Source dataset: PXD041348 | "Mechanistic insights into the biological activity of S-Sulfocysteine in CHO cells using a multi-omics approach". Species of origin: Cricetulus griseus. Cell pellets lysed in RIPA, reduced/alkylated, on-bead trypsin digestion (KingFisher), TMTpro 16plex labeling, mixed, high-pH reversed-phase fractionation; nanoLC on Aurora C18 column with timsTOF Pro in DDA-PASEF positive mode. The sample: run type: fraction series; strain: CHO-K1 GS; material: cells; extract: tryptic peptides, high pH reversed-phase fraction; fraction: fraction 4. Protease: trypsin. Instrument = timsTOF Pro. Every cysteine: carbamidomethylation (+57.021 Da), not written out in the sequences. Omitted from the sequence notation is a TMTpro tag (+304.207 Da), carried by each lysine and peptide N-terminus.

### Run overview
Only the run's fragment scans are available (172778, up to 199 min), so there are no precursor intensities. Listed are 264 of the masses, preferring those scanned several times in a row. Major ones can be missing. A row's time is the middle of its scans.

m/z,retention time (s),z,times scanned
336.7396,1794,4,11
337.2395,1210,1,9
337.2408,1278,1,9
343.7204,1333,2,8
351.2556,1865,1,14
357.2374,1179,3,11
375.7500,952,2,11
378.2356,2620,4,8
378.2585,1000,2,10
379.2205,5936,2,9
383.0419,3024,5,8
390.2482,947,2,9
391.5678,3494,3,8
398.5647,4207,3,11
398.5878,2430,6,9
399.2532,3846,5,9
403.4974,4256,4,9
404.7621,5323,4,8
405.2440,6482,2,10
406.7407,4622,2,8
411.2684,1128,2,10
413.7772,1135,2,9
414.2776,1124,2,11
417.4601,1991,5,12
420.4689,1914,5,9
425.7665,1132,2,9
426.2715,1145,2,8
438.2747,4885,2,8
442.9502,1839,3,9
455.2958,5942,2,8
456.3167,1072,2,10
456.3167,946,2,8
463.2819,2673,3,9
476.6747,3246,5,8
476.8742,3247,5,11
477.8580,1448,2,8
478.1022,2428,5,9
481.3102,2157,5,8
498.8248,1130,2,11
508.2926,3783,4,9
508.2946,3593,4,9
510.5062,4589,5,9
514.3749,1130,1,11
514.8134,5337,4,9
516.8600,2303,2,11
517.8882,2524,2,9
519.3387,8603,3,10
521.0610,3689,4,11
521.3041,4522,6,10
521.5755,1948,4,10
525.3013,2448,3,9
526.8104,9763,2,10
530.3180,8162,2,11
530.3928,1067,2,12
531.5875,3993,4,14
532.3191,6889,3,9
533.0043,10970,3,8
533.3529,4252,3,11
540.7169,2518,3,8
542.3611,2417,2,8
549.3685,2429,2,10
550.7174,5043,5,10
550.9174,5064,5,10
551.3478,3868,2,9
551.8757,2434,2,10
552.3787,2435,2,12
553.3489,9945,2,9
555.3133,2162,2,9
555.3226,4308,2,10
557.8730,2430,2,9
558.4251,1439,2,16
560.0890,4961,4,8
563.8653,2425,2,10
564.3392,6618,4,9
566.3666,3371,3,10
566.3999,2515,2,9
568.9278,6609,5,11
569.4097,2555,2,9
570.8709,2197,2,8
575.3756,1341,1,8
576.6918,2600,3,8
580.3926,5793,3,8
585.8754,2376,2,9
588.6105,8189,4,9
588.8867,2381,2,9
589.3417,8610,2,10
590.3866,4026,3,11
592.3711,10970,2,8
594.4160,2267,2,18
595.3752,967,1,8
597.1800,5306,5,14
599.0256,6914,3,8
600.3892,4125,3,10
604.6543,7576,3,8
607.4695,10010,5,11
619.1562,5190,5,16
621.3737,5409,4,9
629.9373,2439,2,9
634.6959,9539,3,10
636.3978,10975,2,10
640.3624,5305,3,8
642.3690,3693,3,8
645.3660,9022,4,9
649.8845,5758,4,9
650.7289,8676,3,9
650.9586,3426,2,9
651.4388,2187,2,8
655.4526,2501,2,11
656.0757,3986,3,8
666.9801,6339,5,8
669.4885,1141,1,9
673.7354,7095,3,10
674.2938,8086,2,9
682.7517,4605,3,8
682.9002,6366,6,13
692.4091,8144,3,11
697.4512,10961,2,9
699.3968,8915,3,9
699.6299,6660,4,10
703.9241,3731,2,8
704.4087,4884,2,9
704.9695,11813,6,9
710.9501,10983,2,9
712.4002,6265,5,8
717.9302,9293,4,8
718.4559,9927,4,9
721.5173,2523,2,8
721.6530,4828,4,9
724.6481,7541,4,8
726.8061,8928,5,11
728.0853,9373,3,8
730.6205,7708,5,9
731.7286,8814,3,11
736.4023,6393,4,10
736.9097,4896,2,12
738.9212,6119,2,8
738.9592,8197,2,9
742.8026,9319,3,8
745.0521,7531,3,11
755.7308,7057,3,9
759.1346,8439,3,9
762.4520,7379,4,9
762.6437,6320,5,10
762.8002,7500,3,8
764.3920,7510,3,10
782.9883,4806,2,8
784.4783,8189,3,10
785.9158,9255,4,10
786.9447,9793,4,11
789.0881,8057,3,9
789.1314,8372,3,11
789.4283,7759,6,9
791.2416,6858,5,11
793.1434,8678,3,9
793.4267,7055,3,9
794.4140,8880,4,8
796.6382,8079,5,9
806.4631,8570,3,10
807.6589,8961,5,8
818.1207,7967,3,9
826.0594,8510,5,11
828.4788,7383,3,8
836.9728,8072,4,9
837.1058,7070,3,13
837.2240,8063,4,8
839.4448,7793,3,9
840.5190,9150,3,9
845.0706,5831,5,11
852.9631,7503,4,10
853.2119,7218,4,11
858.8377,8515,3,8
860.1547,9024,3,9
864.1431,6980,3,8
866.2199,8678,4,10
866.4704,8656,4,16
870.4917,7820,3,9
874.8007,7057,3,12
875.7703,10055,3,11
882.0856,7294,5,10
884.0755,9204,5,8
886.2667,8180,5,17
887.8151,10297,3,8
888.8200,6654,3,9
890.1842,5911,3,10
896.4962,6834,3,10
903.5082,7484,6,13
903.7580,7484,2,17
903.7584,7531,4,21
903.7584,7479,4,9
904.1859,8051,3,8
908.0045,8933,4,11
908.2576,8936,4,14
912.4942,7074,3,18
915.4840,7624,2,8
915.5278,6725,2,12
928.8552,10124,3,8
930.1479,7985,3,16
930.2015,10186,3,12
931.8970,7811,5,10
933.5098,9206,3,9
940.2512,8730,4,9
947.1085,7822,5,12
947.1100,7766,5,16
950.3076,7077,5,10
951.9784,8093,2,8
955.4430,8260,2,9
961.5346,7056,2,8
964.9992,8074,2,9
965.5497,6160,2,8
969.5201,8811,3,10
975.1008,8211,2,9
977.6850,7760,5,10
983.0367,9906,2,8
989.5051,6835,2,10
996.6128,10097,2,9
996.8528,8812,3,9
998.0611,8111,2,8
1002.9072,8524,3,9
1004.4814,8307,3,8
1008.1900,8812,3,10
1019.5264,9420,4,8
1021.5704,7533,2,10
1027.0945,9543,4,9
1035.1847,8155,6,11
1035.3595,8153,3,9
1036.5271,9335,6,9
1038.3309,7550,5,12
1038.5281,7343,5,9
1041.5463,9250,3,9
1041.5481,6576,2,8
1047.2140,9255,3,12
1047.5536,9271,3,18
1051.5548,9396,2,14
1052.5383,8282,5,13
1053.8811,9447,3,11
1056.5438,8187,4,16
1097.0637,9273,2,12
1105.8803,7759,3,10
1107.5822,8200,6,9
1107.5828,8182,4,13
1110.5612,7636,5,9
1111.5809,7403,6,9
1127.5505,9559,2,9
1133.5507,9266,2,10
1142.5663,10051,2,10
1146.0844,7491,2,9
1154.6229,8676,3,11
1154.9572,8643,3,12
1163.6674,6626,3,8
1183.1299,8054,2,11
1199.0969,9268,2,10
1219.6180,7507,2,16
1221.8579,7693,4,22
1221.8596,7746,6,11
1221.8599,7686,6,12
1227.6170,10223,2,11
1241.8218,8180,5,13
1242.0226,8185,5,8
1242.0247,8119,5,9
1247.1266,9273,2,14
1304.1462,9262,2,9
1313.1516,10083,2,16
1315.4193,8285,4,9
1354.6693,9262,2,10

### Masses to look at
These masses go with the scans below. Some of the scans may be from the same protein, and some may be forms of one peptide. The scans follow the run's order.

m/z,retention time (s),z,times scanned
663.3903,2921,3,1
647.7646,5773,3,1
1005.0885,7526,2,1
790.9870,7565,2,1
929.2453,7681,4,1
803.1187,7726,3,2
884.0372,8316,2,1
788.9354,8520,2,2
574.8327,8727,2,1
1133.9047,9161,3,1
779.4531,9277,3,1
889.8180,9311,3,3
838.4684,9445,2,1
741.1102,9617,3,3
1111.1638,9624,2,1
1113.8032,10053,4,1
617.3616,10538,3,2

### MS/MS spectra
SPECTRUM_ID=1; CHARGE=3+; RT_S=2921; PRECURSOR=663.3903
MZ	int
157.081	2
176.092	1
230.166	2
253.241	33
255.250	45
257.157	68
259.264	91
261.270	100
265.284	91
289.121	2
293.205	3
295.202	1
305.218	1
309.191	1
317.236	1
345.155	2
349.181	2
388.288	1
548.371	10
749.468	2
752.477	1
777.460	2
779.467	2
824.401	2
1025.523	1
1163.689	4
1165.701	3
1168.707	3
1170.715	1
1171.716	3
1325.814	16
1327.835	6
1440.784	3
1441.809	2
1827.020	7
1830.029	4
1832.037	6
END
Annotation: y2 at 548.371, b7 at 824.401, b10 at 1440.784
Rank 1: SSSGSGGPSKPK
Confidence in the match: tentative
Other possibilities: none close

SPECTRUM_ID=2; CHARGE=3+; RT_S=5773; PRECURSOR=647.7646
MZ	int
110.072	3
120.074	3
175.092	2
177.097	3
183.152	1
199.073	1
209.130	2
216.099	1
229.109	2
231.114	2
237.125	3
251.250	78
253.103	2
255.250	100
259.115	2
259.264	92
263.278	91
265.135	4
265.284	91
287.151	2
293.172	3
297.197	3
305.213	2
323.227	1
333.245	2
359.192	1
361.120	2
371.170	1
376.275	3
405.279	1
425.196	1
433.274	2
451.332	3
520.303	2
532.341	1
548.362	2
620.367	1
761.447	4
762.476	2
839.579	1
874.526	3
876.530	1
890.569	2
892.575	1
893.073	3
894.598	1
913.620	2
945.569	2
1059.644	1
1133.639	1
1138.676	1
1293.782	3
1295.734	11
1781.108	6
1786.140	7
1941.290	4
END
Annotation: b1 at 433.274, b2 at 520.303, b4 at 761.447, b5 at 874.526, b6 at 945.569, a1 at 405.279, a3 at 620.367, whole tag at 305.213
Rank 1: QSQLLALKK
Confidence in the match: good
Other possibilities: none close

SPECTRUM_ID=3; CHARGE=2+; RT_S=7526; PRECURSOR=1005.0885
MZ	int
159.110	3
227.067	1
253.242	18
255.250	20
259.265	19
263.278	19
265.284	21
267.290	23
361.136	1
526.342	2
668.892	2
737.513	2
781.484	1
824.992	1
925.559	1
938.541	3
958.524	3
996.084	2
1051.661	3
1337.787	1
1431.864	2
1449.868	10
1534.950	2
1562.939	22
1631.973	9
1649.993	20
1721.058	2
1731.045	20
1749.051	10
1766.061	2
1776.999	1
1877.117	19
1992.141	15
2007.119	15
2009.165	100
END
Annotation: y9 at 958.524, b1 at 737.513, b4 at 1051.661, b7++ at 668.892, b8 at 1449.868, b9 at 1562.939, b10 at 1649.993, b11 at 1749.051, b12 at 1877.117, b8-H2O at 1431.864, b10-H2O at 1631.973, b11-H2O at 1731.045, a9 at 1534.950, a11 at 1721.058, precursor-H2O++ at 996.084, precursor at 2009.165
Rank 1: KGAWPSTLLSVQN
Confidence in the match: firm
Other possibilities: none close

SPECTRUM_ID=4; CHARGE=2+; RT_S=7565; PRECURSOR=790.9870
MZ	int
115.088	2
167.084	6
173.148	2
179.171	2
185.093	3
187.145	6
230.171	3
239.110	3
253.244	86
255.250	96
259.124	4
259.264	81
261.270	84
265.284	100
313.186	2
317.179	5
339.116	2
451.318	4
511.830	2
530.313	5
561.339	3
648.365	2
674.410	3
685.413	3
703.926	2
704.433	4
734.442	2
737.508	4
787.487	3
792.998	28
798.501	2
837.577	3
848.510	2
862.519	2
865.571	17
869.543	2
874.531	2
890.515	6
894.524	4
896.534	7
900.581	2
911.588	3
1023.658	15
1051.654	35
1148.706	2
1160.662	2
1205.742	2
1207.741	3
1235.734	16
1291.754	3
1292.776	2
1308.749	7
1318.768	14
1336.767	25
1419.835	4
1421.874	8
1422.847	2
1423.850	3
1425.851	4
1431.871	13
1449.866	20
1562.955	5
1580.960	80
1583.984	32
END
Relative to scan 3, the neutral mass is about 428.20 Da lighter. Recurring here: scan 3's b1, b4 and b8. Shifted by that mass: that scan's y9 to 530.313 (y5 here).
Annotation: y5 at 530.313, b1 at 737.508, b3 at 865.571, b4 at 1051.654, b5 at 1148.706, b6 at 1235.734, b7 at 1336.767, b8 at 1449.866, b7-H2O at 1318.768, b8-H2O at 1431.871, a3 at 837.577, a4 at 1023.658, a6 at 1207.741, a8 at 1421.874, precursor at 1580.960
Rank 1: KGAWPSTLL
Confidence in the match: firm
Other possibilities: none close

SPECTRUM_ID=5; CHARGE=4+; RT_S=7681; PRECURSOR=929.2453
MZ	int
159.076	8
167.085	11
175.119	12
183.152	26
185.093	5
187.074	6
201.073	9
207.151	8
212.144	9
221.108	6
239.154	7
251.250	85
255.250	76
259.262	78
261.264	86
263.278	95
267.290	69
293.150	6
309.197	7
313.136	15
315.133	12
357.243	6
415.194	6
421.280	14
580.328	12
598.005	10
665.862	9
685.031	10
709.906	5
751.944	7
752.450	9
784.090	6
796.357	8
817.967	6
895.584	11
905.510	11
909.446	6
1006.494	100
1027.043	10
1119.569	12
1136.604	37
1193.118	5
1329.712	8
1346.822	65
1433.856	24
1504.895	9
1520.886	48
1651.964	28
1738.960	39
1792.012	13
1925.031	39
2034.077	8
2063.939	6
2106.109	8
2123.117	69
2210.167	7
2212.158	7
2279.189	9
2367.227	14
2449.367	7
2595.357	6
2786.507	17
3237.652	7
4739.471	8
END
Annotation: y1 at 175.119, y7 at 796.357, y8 at 909.446, y9 at 1006.494, y10 at 1119.569, y12 at 1329.712, b3 at 895.584, b8 at 1346.822, b9 at 1433.856, b10 at 1520.886, b12 at 1738.960, b13++ at 905.510, b14 at 1925.031, b15++ at 1027.043, b19++ at 1193.118, b21 at 2595.357, b10-H2O++ at 751.944, b11-NH3++ at 817.967, b13-H2O at 1792.012, b16-H2O at 2106.109, b19-H2O at 2367.227, internal PLLP at 421.280, b10-H2O++ iso1 at 752.450
Rank 1: SKAPGSPISSMSADQASSSPLLPLNSGEFSR
Confidence in the match: good
Other possibilities: none close

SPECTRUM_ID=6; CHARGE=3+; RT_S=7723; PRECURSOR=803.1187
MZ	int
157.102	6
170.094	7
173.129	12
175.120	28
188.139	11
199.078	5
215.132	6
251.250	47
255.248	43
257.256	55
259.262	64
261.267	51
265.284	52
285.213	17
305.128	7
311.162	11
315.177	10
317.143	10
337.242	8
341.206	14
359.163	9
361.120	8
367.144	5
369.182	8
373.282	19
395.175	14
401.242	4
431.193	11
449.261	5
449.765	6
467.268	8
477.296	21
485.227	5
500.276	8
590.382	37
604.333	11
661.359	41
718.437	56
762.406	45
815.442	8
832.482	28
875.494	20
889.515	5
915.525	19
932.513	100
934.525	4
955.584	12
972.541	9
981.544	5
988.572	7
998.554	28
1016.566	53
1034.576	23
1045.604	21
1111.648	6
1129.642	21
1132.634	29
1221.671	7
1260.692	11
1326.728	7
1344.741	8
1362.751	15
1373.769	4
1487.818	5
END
Annotation: y1 at 175.120, y6 at 604.333, y7 at 661.359, y8 at 762.406, y9 at 875.494, y10 at 932.513, y11 at 1045.604, y12 at 1132.634, y13 at 1260.692, y14 at 1373.769, b2 at 477.296, b3 at 590.382, b4 at 718.437, b5 at 832.482, b7 at 1034.576, b10 at 1362.751, b5-NH3 at 815.442, b6-H2O at 915.525, b7-H2O at 1016.566, b8-H2O at 1129.642, b10-H2O at 1344.741, internal NTT at 317.143
Rank 1: TALQNTTLQSLGLTGGSATIR
Confidence in the match: firm
Other possibilities: none close

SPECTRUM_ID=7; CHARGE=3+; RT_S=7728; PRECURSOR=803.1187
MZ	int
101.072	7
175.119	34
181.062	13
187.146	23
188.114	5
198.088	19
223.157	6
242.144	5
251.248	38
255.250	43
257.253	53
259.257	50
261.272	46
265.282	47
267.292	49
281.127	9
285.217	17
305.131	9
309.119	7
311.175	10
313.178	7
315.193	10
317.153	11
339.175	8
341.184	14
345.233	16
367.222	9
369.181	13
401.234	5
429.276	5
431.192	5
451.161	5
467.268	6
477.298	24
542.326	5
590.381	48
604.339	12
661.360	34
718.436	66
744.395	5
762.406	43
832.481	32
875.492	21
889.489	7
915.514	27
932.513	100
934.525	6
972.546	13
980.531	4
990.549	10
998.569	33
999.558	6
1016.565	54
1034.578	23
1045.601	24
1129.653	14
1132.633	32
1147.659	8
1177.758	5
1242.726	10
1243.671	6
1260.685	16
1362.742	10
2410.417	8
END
Same precursor as scan 6 and at about the same time. Shared peaks include scan 6's y6, y7, y8, y9, y10, y11, y12 and y13.
Annotation: y1 at 175.119, y6 at 604.339, y7 at 661.360, y8 at 762.406, y9 at 875.492, y10 at 932.513, y11 at 1045.601, y12 at 1132.633, y13 at 1260.685, b2 at 477.298, b3 at 590.381, b4 at 718.436, b5 at 832.481, b7 at 1034.578, b8 at 1147.659, b10 at 1362.742, y8-H2O at 744.395, b6-H2O at 915.514, b7-H2O at 1016.565, b8-H2O at 1129.653, imm Q at 101.072
Rank 1: TALQNTTLQSLGLTGGSATIR
Confidence in the match: firm
Other possibilities: none close

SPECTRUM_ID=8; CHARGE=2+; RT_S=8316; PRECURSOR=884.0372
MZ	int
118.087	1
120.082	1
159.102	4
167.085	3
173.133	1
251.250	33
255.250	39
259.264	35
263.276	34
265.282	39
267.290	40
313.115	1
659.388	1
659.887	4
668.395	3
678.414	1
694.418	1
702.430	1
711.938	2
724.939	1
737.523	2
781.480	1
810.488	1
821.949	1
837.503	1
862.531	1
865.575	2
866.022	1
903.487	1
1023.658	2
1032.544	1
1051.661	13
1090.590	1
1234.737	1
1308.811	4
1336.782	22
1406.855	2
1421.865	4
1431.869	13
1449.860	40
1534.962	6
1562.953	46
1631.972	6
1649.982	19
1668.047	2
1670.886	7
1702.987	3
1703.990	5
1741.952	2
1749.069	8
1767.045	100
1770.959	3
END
Against scan 4, the neutral mass is about 186.10 Da heavier. The peaks in common include that scan's b1, b3, b4, b7 and b8.
Annotation: y1 at 118.087, b1 at 737.523, b3 at 865.575, b4 at 1051.661, b7 at 1336.782, b8 at 1449.860, b9 at 1562.953, b10 at 1649.982, b7-H2O++ at 659.887, b8-H2O at 1431.869, b10-H2O at 1631.972, a4 at 1023.658, a9 at 1534.962
Rank 1: KGAWPSTLLSV
Confidence in the match: firm
Other possibilities: none close

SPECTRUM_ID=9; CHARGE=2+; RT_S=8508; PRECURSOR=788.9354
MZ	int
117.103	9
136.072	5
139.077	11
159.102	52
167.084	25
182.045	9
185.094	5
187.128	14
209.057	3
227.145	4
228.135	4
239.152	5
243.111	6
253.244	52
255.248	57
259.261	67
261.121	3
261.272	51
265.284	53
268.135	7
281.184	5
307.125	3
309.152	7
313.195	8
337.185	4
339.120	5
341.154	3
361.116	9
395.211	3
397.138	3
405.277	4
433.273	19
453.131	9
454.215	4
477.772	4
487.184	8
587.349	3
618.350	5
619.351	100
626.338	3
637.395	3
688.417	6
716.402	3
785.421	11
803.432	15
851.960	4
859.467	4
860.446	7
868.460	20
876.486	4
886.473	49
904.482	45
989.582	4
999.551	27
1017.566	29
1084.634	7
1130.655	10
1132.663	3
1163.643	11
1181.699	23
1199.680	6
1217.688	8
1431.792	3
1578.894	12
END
Compared with scan 3, the neutral mass is about 432.31 Da lighter. Moved by the same mass: scan 3's b4 to 619.351 (b3 here), b8 to 1017.566 (b7 here), b9 to 1130.655 (b8 here), b10 to 1217.688 (b9 here).
Annotation: y2 at 261.121, b2 at 433.273, b3 at 619.351, b4 at 716.402, b5 at 803.432, b6 at 904.482, b7 at 1017.566, b8 at 1130.655, b9 at 1217.688, b5-H2O at 785.421, b6-H2O at 886.473, b7-H2O at 999.551, b9-H2O at 1199.680, a2 at 405.277, a6 at 876.486
Rank 1: GAWPSTLLSVQN
Confidence in the match: firm
Other possibilities: none close

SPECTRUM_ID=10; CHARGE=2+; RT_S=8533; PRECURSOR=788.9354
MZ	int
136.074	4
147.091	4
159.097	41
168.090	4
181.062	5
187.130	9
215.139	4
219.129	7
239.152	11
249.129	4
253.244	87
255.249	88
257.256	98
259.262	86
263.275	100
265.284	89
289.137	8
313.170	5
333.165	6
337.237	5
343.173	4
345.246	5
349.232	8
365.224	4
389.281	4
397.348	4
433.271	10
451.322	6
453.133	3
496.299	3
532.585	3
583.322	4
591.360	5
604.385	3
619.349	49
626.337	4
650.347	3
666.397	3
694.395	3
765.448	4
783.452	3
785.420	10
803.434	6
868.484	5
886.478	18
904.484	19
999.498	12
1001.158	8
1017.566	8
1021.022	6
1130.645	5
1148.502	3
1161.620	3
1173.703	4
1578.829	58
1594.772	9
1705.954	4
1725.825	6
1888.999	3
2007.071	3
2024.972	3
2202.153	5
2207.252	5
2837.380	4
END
The same precursor as scan 9 and at about the same time. Recurring here: that scan's b2, b3, b5, b6, b7 and b8.
Annotation: b2 at 433.271, b3 at 619.349, b5 at 803.434, b6 at 904.484, b7 at 1017.566, b8 at 1130.645, b5-H2O at 785.420, b6-H2O at 886.478, a3 at 591.360
Rank 1: GAWPSTLLSVQN
Confidence in the match: fair
Other possibilities: none close

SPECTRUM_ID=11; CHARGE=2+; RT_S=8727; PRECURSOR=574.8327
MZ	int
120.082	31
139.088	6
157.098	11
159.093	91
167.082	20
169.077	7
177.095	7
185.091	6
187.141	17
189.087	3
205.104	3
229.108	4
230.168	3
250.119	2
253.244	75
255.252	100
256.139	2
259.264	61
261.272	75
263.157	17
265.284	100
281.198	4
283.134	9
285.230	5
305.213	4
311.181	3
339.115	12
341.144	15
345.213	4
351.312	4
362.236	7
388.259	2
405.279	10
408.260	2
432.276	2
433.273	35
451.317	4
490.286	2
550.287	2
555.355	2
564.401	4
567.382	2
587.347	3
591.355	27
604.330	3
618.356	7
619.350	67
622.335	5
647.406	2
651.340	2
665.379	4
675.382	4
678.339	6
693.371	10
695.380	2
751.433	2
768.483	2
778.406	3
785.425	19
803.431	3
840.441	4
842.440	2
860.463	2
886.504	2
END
Against scan 9, this peptide measures about 428.21 Da lighter. The peaks in common include scan 9's b2, b3 and b5.
Annotation: b1 at 362.236, b2 at 433.273, b3 at 619.350, b5 at 803.431, b5-H2O at 785.425, a2 at 405.279, a3 at 591.355, imm W at 159.093, whole tag at 305.213
Rank 1: GAWPSTLL
Confidence in the match: fair
Other possibilities: none close

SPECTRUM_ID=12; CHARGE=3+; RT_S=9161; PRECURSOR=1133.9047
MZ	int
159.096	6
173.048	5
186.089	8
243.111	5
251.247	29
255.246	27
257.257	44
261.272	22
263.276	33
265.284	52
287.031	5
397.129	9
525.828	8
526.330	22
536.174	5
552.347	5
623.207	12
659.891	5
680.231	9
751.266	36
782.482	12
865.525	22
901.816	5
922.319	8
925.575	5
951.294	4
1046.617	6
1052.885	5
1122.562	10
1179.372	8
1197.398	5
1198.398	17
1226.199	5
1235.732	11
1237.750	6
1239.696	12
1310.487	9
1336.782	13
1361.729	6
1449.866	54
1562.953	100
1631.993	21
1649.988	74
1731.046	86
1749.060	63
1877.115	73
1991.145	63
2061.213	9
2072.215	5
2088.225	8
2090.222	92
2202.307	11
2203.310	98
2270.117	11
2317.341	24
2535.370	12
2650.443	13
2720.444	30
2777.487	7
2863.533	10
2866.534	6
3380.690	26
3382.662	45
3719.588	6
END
Relative to scan 3, the neutral mass is about 1390.53 Da heavier. Recurring here: scan 3's b8, b9, b10, b11 and b12.
Annotation: y5 at 536.174, y6 at 623.207, y7 at 680.231, y8 at 751.266, y10 at 922.319, y12 at 1197.398, y13 at 1310.487, b4++ at 526.330, b6 at 1235.732, b7 at 1336.782, b8 at 1449.866, b9 at 1562.953, b10 at 1649.988, b11 at 1749.060, b12 at 1877.115, b13 at 1991.145, b14 at 2090.222, b15 at 2203.310, b17++ at 1239.696, b18 at 2535.370, b20 at 2720.444, b21 at 2777.487, y12-H2O at 1179.372, b7-H2O++ at 659.891, b10-H2O at 1631.993, b11-H2O at 1731.046, b14-H2O at 2072.215, internal NA at 186.089
Rank 1: KGAWPSTLLSVQNVIDCGNAGSCEGGN
Confidence in the match: firm
Other possibilities: none close

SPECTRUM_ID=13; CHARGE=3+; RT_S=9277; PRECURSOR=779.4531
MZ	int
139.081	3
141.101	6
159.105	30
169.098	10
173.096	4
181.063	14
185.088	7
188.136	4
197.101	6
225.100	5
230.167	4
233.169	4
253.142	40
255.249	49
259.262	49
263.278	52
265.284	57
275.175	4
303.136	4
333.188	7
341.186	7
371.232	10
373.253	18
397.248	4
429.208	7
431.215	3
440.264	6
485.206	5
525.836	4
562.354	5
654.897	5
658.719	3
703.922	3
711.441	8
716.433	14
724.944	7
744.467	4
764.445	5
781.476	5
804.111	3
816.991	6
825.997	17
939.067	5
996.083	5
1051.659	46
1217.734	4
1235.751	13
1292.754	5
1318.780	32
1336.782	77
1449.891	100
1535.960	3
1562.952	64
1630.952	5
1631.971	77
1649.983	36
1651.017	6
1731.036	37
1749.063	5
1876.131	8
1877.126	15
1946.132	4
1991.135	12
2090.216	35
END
Compared with scan 3, this peptide measures about 327.18 Da heavier. Shared peaks include scan 3's b4, b8, b9, b10, b11 and b12.
Annotation: b4 at 1051.659, b6 at 1235.751, b7 at 1336.782, b8 at 1449.891, b9 at 1562.952, b10 at 1649.983, b11 at 1749.063, b12 at 1877.126, b12++ at 939.067, b13 at 1991.135, b13++ at 996.083, b14 at 2090.216, b6-H2O at 1217.734, b7-H2O at 1318.780, b8-H2O++ at 716.433, b10-H2O at 1631.971, b10-NH3++ at 816.991, b11-H2O at 1731.036, internal SVQN at 429.208
Rank 1: KGAWPSTLLSVQNVID
Confidence in the match: firm
Other possibilities: none close

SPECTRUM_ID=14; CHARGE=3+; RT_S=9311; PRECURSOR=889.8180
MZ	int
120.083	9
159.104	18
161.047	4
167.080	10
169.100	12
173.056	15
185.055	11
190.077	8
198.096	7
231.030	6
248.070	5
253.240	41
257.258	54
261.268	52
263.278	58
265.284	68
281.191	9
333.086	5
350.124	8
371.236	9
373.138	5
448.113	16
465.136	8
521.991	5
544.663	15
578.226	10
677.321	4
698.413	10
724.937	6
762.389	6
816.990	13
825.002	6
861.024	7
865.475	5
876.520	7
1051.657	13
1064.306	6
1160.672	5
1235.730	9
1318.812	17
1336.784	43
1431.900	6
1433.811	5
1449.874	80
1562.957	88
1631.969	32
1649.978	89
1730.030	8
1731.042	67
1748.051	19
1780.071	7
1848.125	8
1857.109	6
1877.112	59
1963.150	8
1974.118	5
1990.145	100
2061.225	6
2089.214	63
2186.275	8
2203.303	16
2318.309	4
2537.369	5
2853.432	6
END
Compared with scan 13, this peptide measures about 331.09 Da heavier. Recurring here: scan 13's b4, b6, b7, b8, b9, b10 and b12.
Annotation: y4 at 465.136, y5 at 578.226, b4 at 1051.657, b6 at 1235.730, b7 at 1336.784, b8 at 1449.874, b9 at 1562.957, b10 at 1649.978, b12 at 1877.112, b15 at 2203.303, b16 at 2318.309, y2-NH3 at 173.056, y3-NH3 at 333.086, y4-NH3 at 448.113, b10-H2O at 1631.969, b10-NH3++ at 816.990, b11-H2O at 1731.042, b13-NH3 at 1974.118, b15-NH3 at 2186.275
Rank 1: KGAWPSTLLSVQNVIDCGN
Confidence in the match: firm
Other possibilities: none close

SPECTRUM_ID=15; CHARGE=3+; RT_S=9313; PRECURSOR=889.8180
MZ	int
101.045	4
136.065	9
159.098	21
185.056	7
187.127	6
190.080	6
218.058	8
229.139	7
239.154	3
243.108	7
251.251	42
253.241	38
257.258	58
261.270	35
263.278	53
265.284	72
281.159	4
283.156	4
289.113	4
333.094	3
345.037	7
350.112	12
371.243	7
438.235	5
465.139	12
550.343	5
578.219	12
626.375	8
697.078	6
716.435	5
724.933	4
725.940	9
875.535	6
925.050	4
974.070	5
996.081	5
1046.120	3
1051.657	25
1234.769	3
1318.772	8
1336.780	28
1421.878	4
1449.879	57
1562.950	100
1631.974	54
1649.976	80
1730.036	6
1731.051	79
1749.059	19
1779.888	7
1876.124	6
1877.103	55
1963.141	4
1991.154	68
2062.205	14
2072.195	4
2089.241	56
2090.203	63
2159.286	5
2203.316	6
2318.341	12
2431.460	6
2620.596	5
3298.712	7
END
The same precursor as scan 14 and at about the same time. Recurring here: that scan's b8, b9, b10, b12, b15, b16, y4 and y5.
Annotation: y2 at 190.080, y3 at 350.112, y4 at 465.139, y5 at 578.219, b4 at 1051.657, b7 at 1336.780, b8 at 1449.879, b9 at 1562.950, b10 at 1649.976, b11 at 1749.059, b12 at 1877.103, b13 at 1991.154, b13++ at 996.081, b14 at 2090.203, b15 at 2203.316, b16 at 2318.341, b7-H2O at 1318.772, b8-H2O++ at 716.435, b10-H2O at 1631.974, b11-H2O at 1731.051, b14-H2O at 2072.195, a8 at 1421.878, internal CG at 218.058, internal QN at 243.108
Rank 1: KGAWPSTLLSVQNVIDCGN
Confidence in the match: firm
Other possibilities: none close

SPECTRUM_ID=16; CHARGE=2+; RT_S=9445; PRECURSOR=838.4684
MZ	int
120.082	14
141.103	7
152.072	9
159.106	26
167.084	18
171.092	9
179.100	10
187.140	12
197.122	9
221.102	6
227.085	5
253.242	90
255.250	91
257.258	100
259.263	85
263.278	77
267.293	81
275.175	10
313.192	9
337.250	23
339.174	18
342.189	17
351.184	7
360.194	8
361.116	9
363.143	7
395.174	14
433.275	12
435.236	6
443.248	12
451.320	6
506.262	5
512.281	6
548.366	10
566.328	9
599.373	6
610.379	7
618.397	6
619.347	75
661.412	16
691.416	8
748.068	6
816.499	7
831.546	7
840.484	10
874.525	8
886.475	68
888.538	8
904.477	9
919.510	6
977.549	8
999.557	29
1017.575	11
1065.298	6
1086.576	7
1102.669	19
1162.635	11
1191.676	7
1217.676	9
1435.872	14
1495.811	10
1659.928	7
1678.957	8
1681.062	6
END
Relative to scan 9, the neutral mass is about 99.07 Da heavier. The peaks in common include scan 9's b2, b3, b6, b7 and b9. Shifted by that mass: that scan's y2 to 360.194 (y3 here).
Annotation: y3 at 360.194, b2 at 433.275, b3 at 619.347, b6 at 904.477, b7 at 1017.575, b9 at 1217.676, b6-H2O at 886.475, b7-H2O at 999.557
Rank 1: GAWPSTLLSVQNV
Confidence in the match: firm
Other possibilities: none close

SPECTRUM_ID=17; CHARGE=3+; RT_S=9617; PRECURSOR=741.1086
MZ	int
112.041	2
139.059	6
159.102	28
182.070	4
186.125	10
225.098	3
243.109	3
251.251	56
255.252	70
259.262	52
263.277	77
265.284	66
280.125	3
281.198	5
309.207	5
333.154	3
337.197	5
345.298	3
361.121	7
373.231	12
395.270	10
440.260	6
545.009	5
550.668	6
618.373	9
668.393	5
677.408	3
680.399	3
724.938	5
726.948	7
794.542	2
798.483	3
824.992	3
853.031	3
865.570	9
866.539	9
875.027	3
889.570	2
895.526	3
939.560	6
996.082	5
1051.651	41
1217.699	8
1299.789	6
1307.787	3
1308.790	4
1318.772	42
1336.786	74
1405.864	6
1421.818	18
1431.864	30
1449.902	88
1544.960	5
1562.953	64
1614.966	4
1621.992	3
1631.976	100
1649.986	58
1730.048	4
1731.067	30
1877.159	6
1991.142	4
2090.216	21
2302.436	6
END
Against scan 13, this peptide measures about 115.03 Da lighter. The peaks in common include that scan's b4, b7, b9, b10, b13, b13++ and b14.
Annotation: b2 at 794.542, b3 at 865.570, b4 at 1051.651, b6++ at 618.373, b7 at 1336.786, b9 at 1562.953, b10 at 1649.986, b11++ at 875.027, b13 at 1991.142, b13++ at 996.082, b14 at 2090.216, b7-H2O at 1318.772, b8-H2O at 1431.864, b9-H2O at 1544.960, b10-H2O at 1631.976, a7 at 1308.790, a10 at 1621.992, internal QN at 243.109
Rank 1: KGAWPSTLLSVQNVI
Confidence in the match: firm
Other possibilities: none close

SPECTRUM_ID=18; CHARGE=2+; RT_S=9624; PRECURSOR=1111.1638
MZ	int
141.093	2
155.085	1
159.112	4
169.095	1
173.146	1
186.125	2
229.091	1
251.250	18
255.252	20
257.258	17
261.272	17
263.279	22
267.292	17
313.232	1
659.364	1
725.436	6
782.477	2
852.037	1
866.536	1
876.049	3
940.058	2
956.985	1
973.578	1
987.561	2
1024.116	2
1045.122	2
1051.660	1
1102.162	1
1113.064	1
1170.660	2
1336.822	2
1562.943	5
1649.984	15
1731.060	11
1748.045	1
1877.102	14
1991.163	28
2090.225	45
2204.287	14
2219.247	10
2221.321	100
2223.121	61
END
The same neutral mass as scan 17, in a different charge state and at about the same time. Shared peaks include scan 17's b4, b9, b10, b13 and b14.
Annotation: y6 at 659.364, y11 at 1170.660, b4 at 1051.660, b8++ at 725.436, b9 at 1562.943, b10 at 1649.984, b12 at 1877.102, b13 at 1991.163, b14 at 2090.225, b11-H2O at 1731.060, b13-NH3++ at 987.561, precursor-H2O++ at 1102.162, precursor at 2221.321
Rank 1: KGAWPSTLLSVQNVI
Confidence in the match: firm
Other possibilities: none close

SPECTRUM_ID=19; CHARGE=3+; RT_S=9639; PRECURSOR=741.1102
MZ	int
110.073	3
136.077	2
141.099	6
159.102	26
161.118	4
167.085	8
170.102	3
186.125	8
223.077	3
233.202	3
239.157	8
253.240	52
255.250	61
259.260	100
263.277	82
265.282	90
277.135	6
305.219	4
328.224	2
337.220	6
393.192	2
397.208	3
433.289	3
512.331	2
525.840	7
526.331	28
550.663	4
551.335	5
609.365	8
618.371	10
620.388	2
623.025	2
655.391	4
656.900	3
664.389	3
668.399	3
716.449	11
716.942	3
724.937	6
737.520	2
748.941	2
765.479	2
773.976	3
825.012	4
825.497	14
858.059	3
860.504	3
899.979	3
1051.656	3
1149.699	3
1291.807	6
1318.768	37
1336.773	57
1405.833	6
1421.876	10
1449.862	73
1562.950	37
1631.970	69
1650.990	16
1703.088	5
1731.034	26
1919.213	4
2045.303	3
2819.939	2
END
Same precursor as scan 17 and at about the same time. The peaks in common include scan 17's b4, b6++, b7 and b9.
Annotation: b1 at 737.520, b3++ at 433.289, b4 at 1051.656, b4++ at 526.331, b6++ at 618.371, b7 at 1336.773, b8 at 1449.862, b9 at 1562.950, b10++ at 825.497, b6-H2O++ at 609.365, b7-H2O at 1318.768, b10-H2O at 1631.970, b11-H2O at 1731.034, a8 at 1421.876, internal TLL at 328.224
Rank 1: KGAWPSTLLSVQNVI
Confidence in the match: firm
Other possibilities: none close

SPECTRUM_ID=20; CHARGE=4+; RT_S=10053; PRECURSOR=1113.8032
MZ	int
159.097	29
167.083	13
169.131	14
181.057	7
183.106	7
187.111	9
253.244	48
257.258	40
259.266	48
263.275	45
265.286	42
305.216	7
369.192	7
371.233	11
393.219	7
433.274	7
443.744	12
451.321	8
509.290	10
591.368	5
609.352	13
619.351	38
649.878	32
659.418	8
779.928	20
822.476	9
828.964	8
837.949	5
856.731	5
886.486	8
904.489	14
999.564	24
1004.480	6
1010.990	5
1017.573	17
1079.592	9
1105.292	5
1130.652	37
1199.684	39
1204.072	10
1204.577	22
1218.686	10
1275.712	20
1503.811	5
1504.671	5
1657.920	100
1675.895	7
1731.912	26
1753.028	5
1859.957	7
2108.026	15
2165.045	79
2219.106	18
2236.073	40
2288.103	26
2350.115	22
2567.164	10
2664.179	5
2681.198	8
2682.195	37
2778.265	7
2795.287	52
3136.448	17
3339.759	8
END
Compared with scan 16, this peptide measures about 2776.26 Da heavier. Shared peaks include scan 16's b2, b3, b6 and b7. Shifted by that mass: scan 16's y3 to 3136.448 (y26 here).
Annotation: y1 at 451.321, y3 at 659.418, y4 at 822.476, y6 at 1079.592, y8 at 1275.712, y10 at 1503.811, y12++ at 837.949, y13 at 1731.912, y15++ at 1010.990, y16 at 2108.026, y17 at 2165.045, y18 at 2236.073, y19 at 2350.115, y20++ at 1204.072, y21 at 2567.164, y22 at 2682.195, y23 at 2795.287, y26 at 3136.448, b2 at 433.274, b3 at 619.351, b6 at 904.489, b7 at 1017.573, b8 at 1130.652, b13 at 1657.920, y22-H2O at 2664.179, b7-H2O at 999.564, b9-H2O at 1199.684, whole tag at 305.216, y20++ iso1 at 1204.577
Rank 1: GAWPSTLLSVQNVIDCGNAGSCEGGNDLPVWAYAHK
Confidence in the match: firm
Other possibilities: none close

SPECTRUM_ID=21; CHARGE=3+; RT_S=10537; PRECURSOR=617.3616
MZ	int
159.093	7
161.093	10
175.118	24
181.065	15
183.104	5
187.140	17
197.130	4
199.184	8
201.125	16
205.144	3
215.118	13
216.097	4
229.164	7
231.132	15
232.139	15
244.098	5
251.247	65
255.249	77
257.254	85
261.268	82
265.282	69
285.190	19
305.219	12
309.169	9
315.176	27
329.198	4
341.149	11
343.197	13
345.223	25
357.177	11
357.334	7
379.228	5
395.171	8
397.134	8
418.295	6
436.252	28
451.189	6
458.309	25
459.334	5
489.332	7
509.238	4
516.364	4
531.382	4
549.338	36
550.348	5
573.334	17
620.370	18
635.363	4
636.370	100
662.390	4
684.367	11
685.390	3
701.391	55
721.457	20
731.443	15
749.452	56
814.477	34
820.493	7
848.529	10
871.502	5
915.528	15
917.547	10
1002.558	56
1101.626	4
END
Annotation: y1 at 175.118, y2 at 232.139, y3 at 345.223, y4 at 458.309, y5 at 573.334, y6 at 701.391, y7 at 814.477, y8 at 915.528, y9 at 1002.558, y10 at 1101.626, b1 at 436.252, b2 at 549.338, b3 at 636.370, b4 at 749.452, b5 at 848.529, y2-NH3 at 215.118, y6-NH3 at 684.367, b4-H2O at 731.443, b6-H2O at 917.547, a4 at 721.457, internal LS at 201.125, internal TLQ at 343.197, internal LQD at 357.177
Rank 1: MLSLVSTLQDLIGR
Confidence in the match: firm
Other possibilities: none close

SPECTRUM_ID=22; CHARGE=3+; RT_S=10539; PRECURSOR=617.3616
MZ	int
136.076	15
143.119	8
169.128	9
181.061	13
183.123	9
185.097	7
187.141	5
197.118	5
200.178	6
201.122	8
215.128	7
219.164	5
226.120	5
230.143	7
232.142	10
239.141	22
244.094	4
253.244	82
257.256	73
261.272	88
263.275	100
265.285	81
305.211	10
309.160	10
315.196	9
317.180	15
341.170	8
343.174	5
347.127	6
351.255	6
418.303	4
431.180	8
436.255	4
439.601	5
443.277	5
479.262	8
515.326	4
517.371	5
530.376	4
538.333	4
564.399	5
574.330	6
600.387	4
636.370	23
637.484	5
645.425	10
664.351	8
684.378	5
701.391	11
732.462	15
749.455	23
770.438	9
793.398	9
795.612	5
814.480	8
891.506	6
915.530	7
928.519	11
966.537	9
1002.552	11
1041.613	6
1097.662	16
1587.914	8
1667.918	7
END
Same precursor as scan 21 and at about the same time. Recurring here: that scan's b1, b3, b4, y2, y6, y7, y8 and y9.
Annotation: y2 at 232.142, y6 at 701.391, y7 at 814.480, y8 at 915.530, y9 at 1002.552, b1 at 436.255, b3 at 636.370, b4 at 749.455, y6-NH3 at 684.378
Rank 1: MLSLVSTLQDLIGR
Confidence in the match: good
Other possibilities: none close

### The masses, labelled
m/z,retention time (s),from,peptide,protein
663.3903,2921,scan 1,SSSGSGGPSKPK (uncertain),"Tether containing UBX domain for GLUT4-like isoform 1 (A0A061I0J4), if the peptide is right"
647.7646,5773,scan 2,QSQLLALKK,CDK5 regulatory subunit-associated protein 3 (A0A061HW44)
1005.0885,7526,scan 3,KGAWPSTLLSVQN,ctsz
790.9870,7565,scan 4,KGAWPSTLL,ctsz
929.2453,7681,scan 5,SKAPGSPISSMSADQASSSPLLPLNSGEFSR,Tether containing UBX domain for GLUT4-like isoform 1 (A0A061I0J4)
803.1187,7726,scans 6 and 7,TALQNTTLQSLGLTGGSATIR,Tether containing UBX domain for GLUT4-like isoform 1 (A0A061I0J4)
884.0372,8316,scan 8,KGAWPSTLLSV,ctsz
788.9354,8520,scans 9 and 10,GAWPSTLLSVQN,ctsz
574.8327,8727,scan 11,GAWPSTLL (uncertain),"ctsz, if the peptide is right"
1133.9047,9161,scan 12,KGAWPSTLLSVQNVIDCGNAGSCEGGN,ctsz
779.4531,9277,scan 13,KGAWPSTLLSVQNVID,ctsz
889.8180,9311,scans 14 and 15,KGAWPSTLLSVQNVIDCGN,ctsz
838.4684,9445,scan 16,GAWPSTLLSVQNV,ctsz
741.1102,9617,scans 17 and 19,KGAWPSTLLSVQNVI,ctsz
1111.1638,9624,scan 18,KGAWPSTLLSVQNVI,ctsz
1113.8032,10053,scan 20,GAWPSTLLSVQNVIDCGNAGSCEGGNDLPVWAYAHK,ctsz
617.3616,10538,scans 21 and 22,MLSLVSTLQDLIGR,CDK5 regulatory subunit-associated protein 3 (A0A061HW44)

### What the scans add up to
- Scans 2, 21 and 22: 2 peptides of CDK5 regulatory subunit-associated protein 3 (H671_7g18764, A0A061HW44). These scans cover residues 404-417 and 449-457 of its 512 residues.
- Scans 3, 4, 8, 9, 12, 13, 14, 15, 16, 17, 18, 19 and 20: 10 peptides of Cathepsin Z (ctsz, Q9EPP7). These scans cover residues 112-148 of its 306 residues. Scans 10 and 11 may belong here too.
- Scans 5, 6 and 7: 2 peptides of Tether containing UBX domain for GLUT4-like isoform 1 (H671_7g18355, A0A061I0J4). These scans cover residues 166-186 and 205-235 of its 597 residues. Scan 1 may belong here too.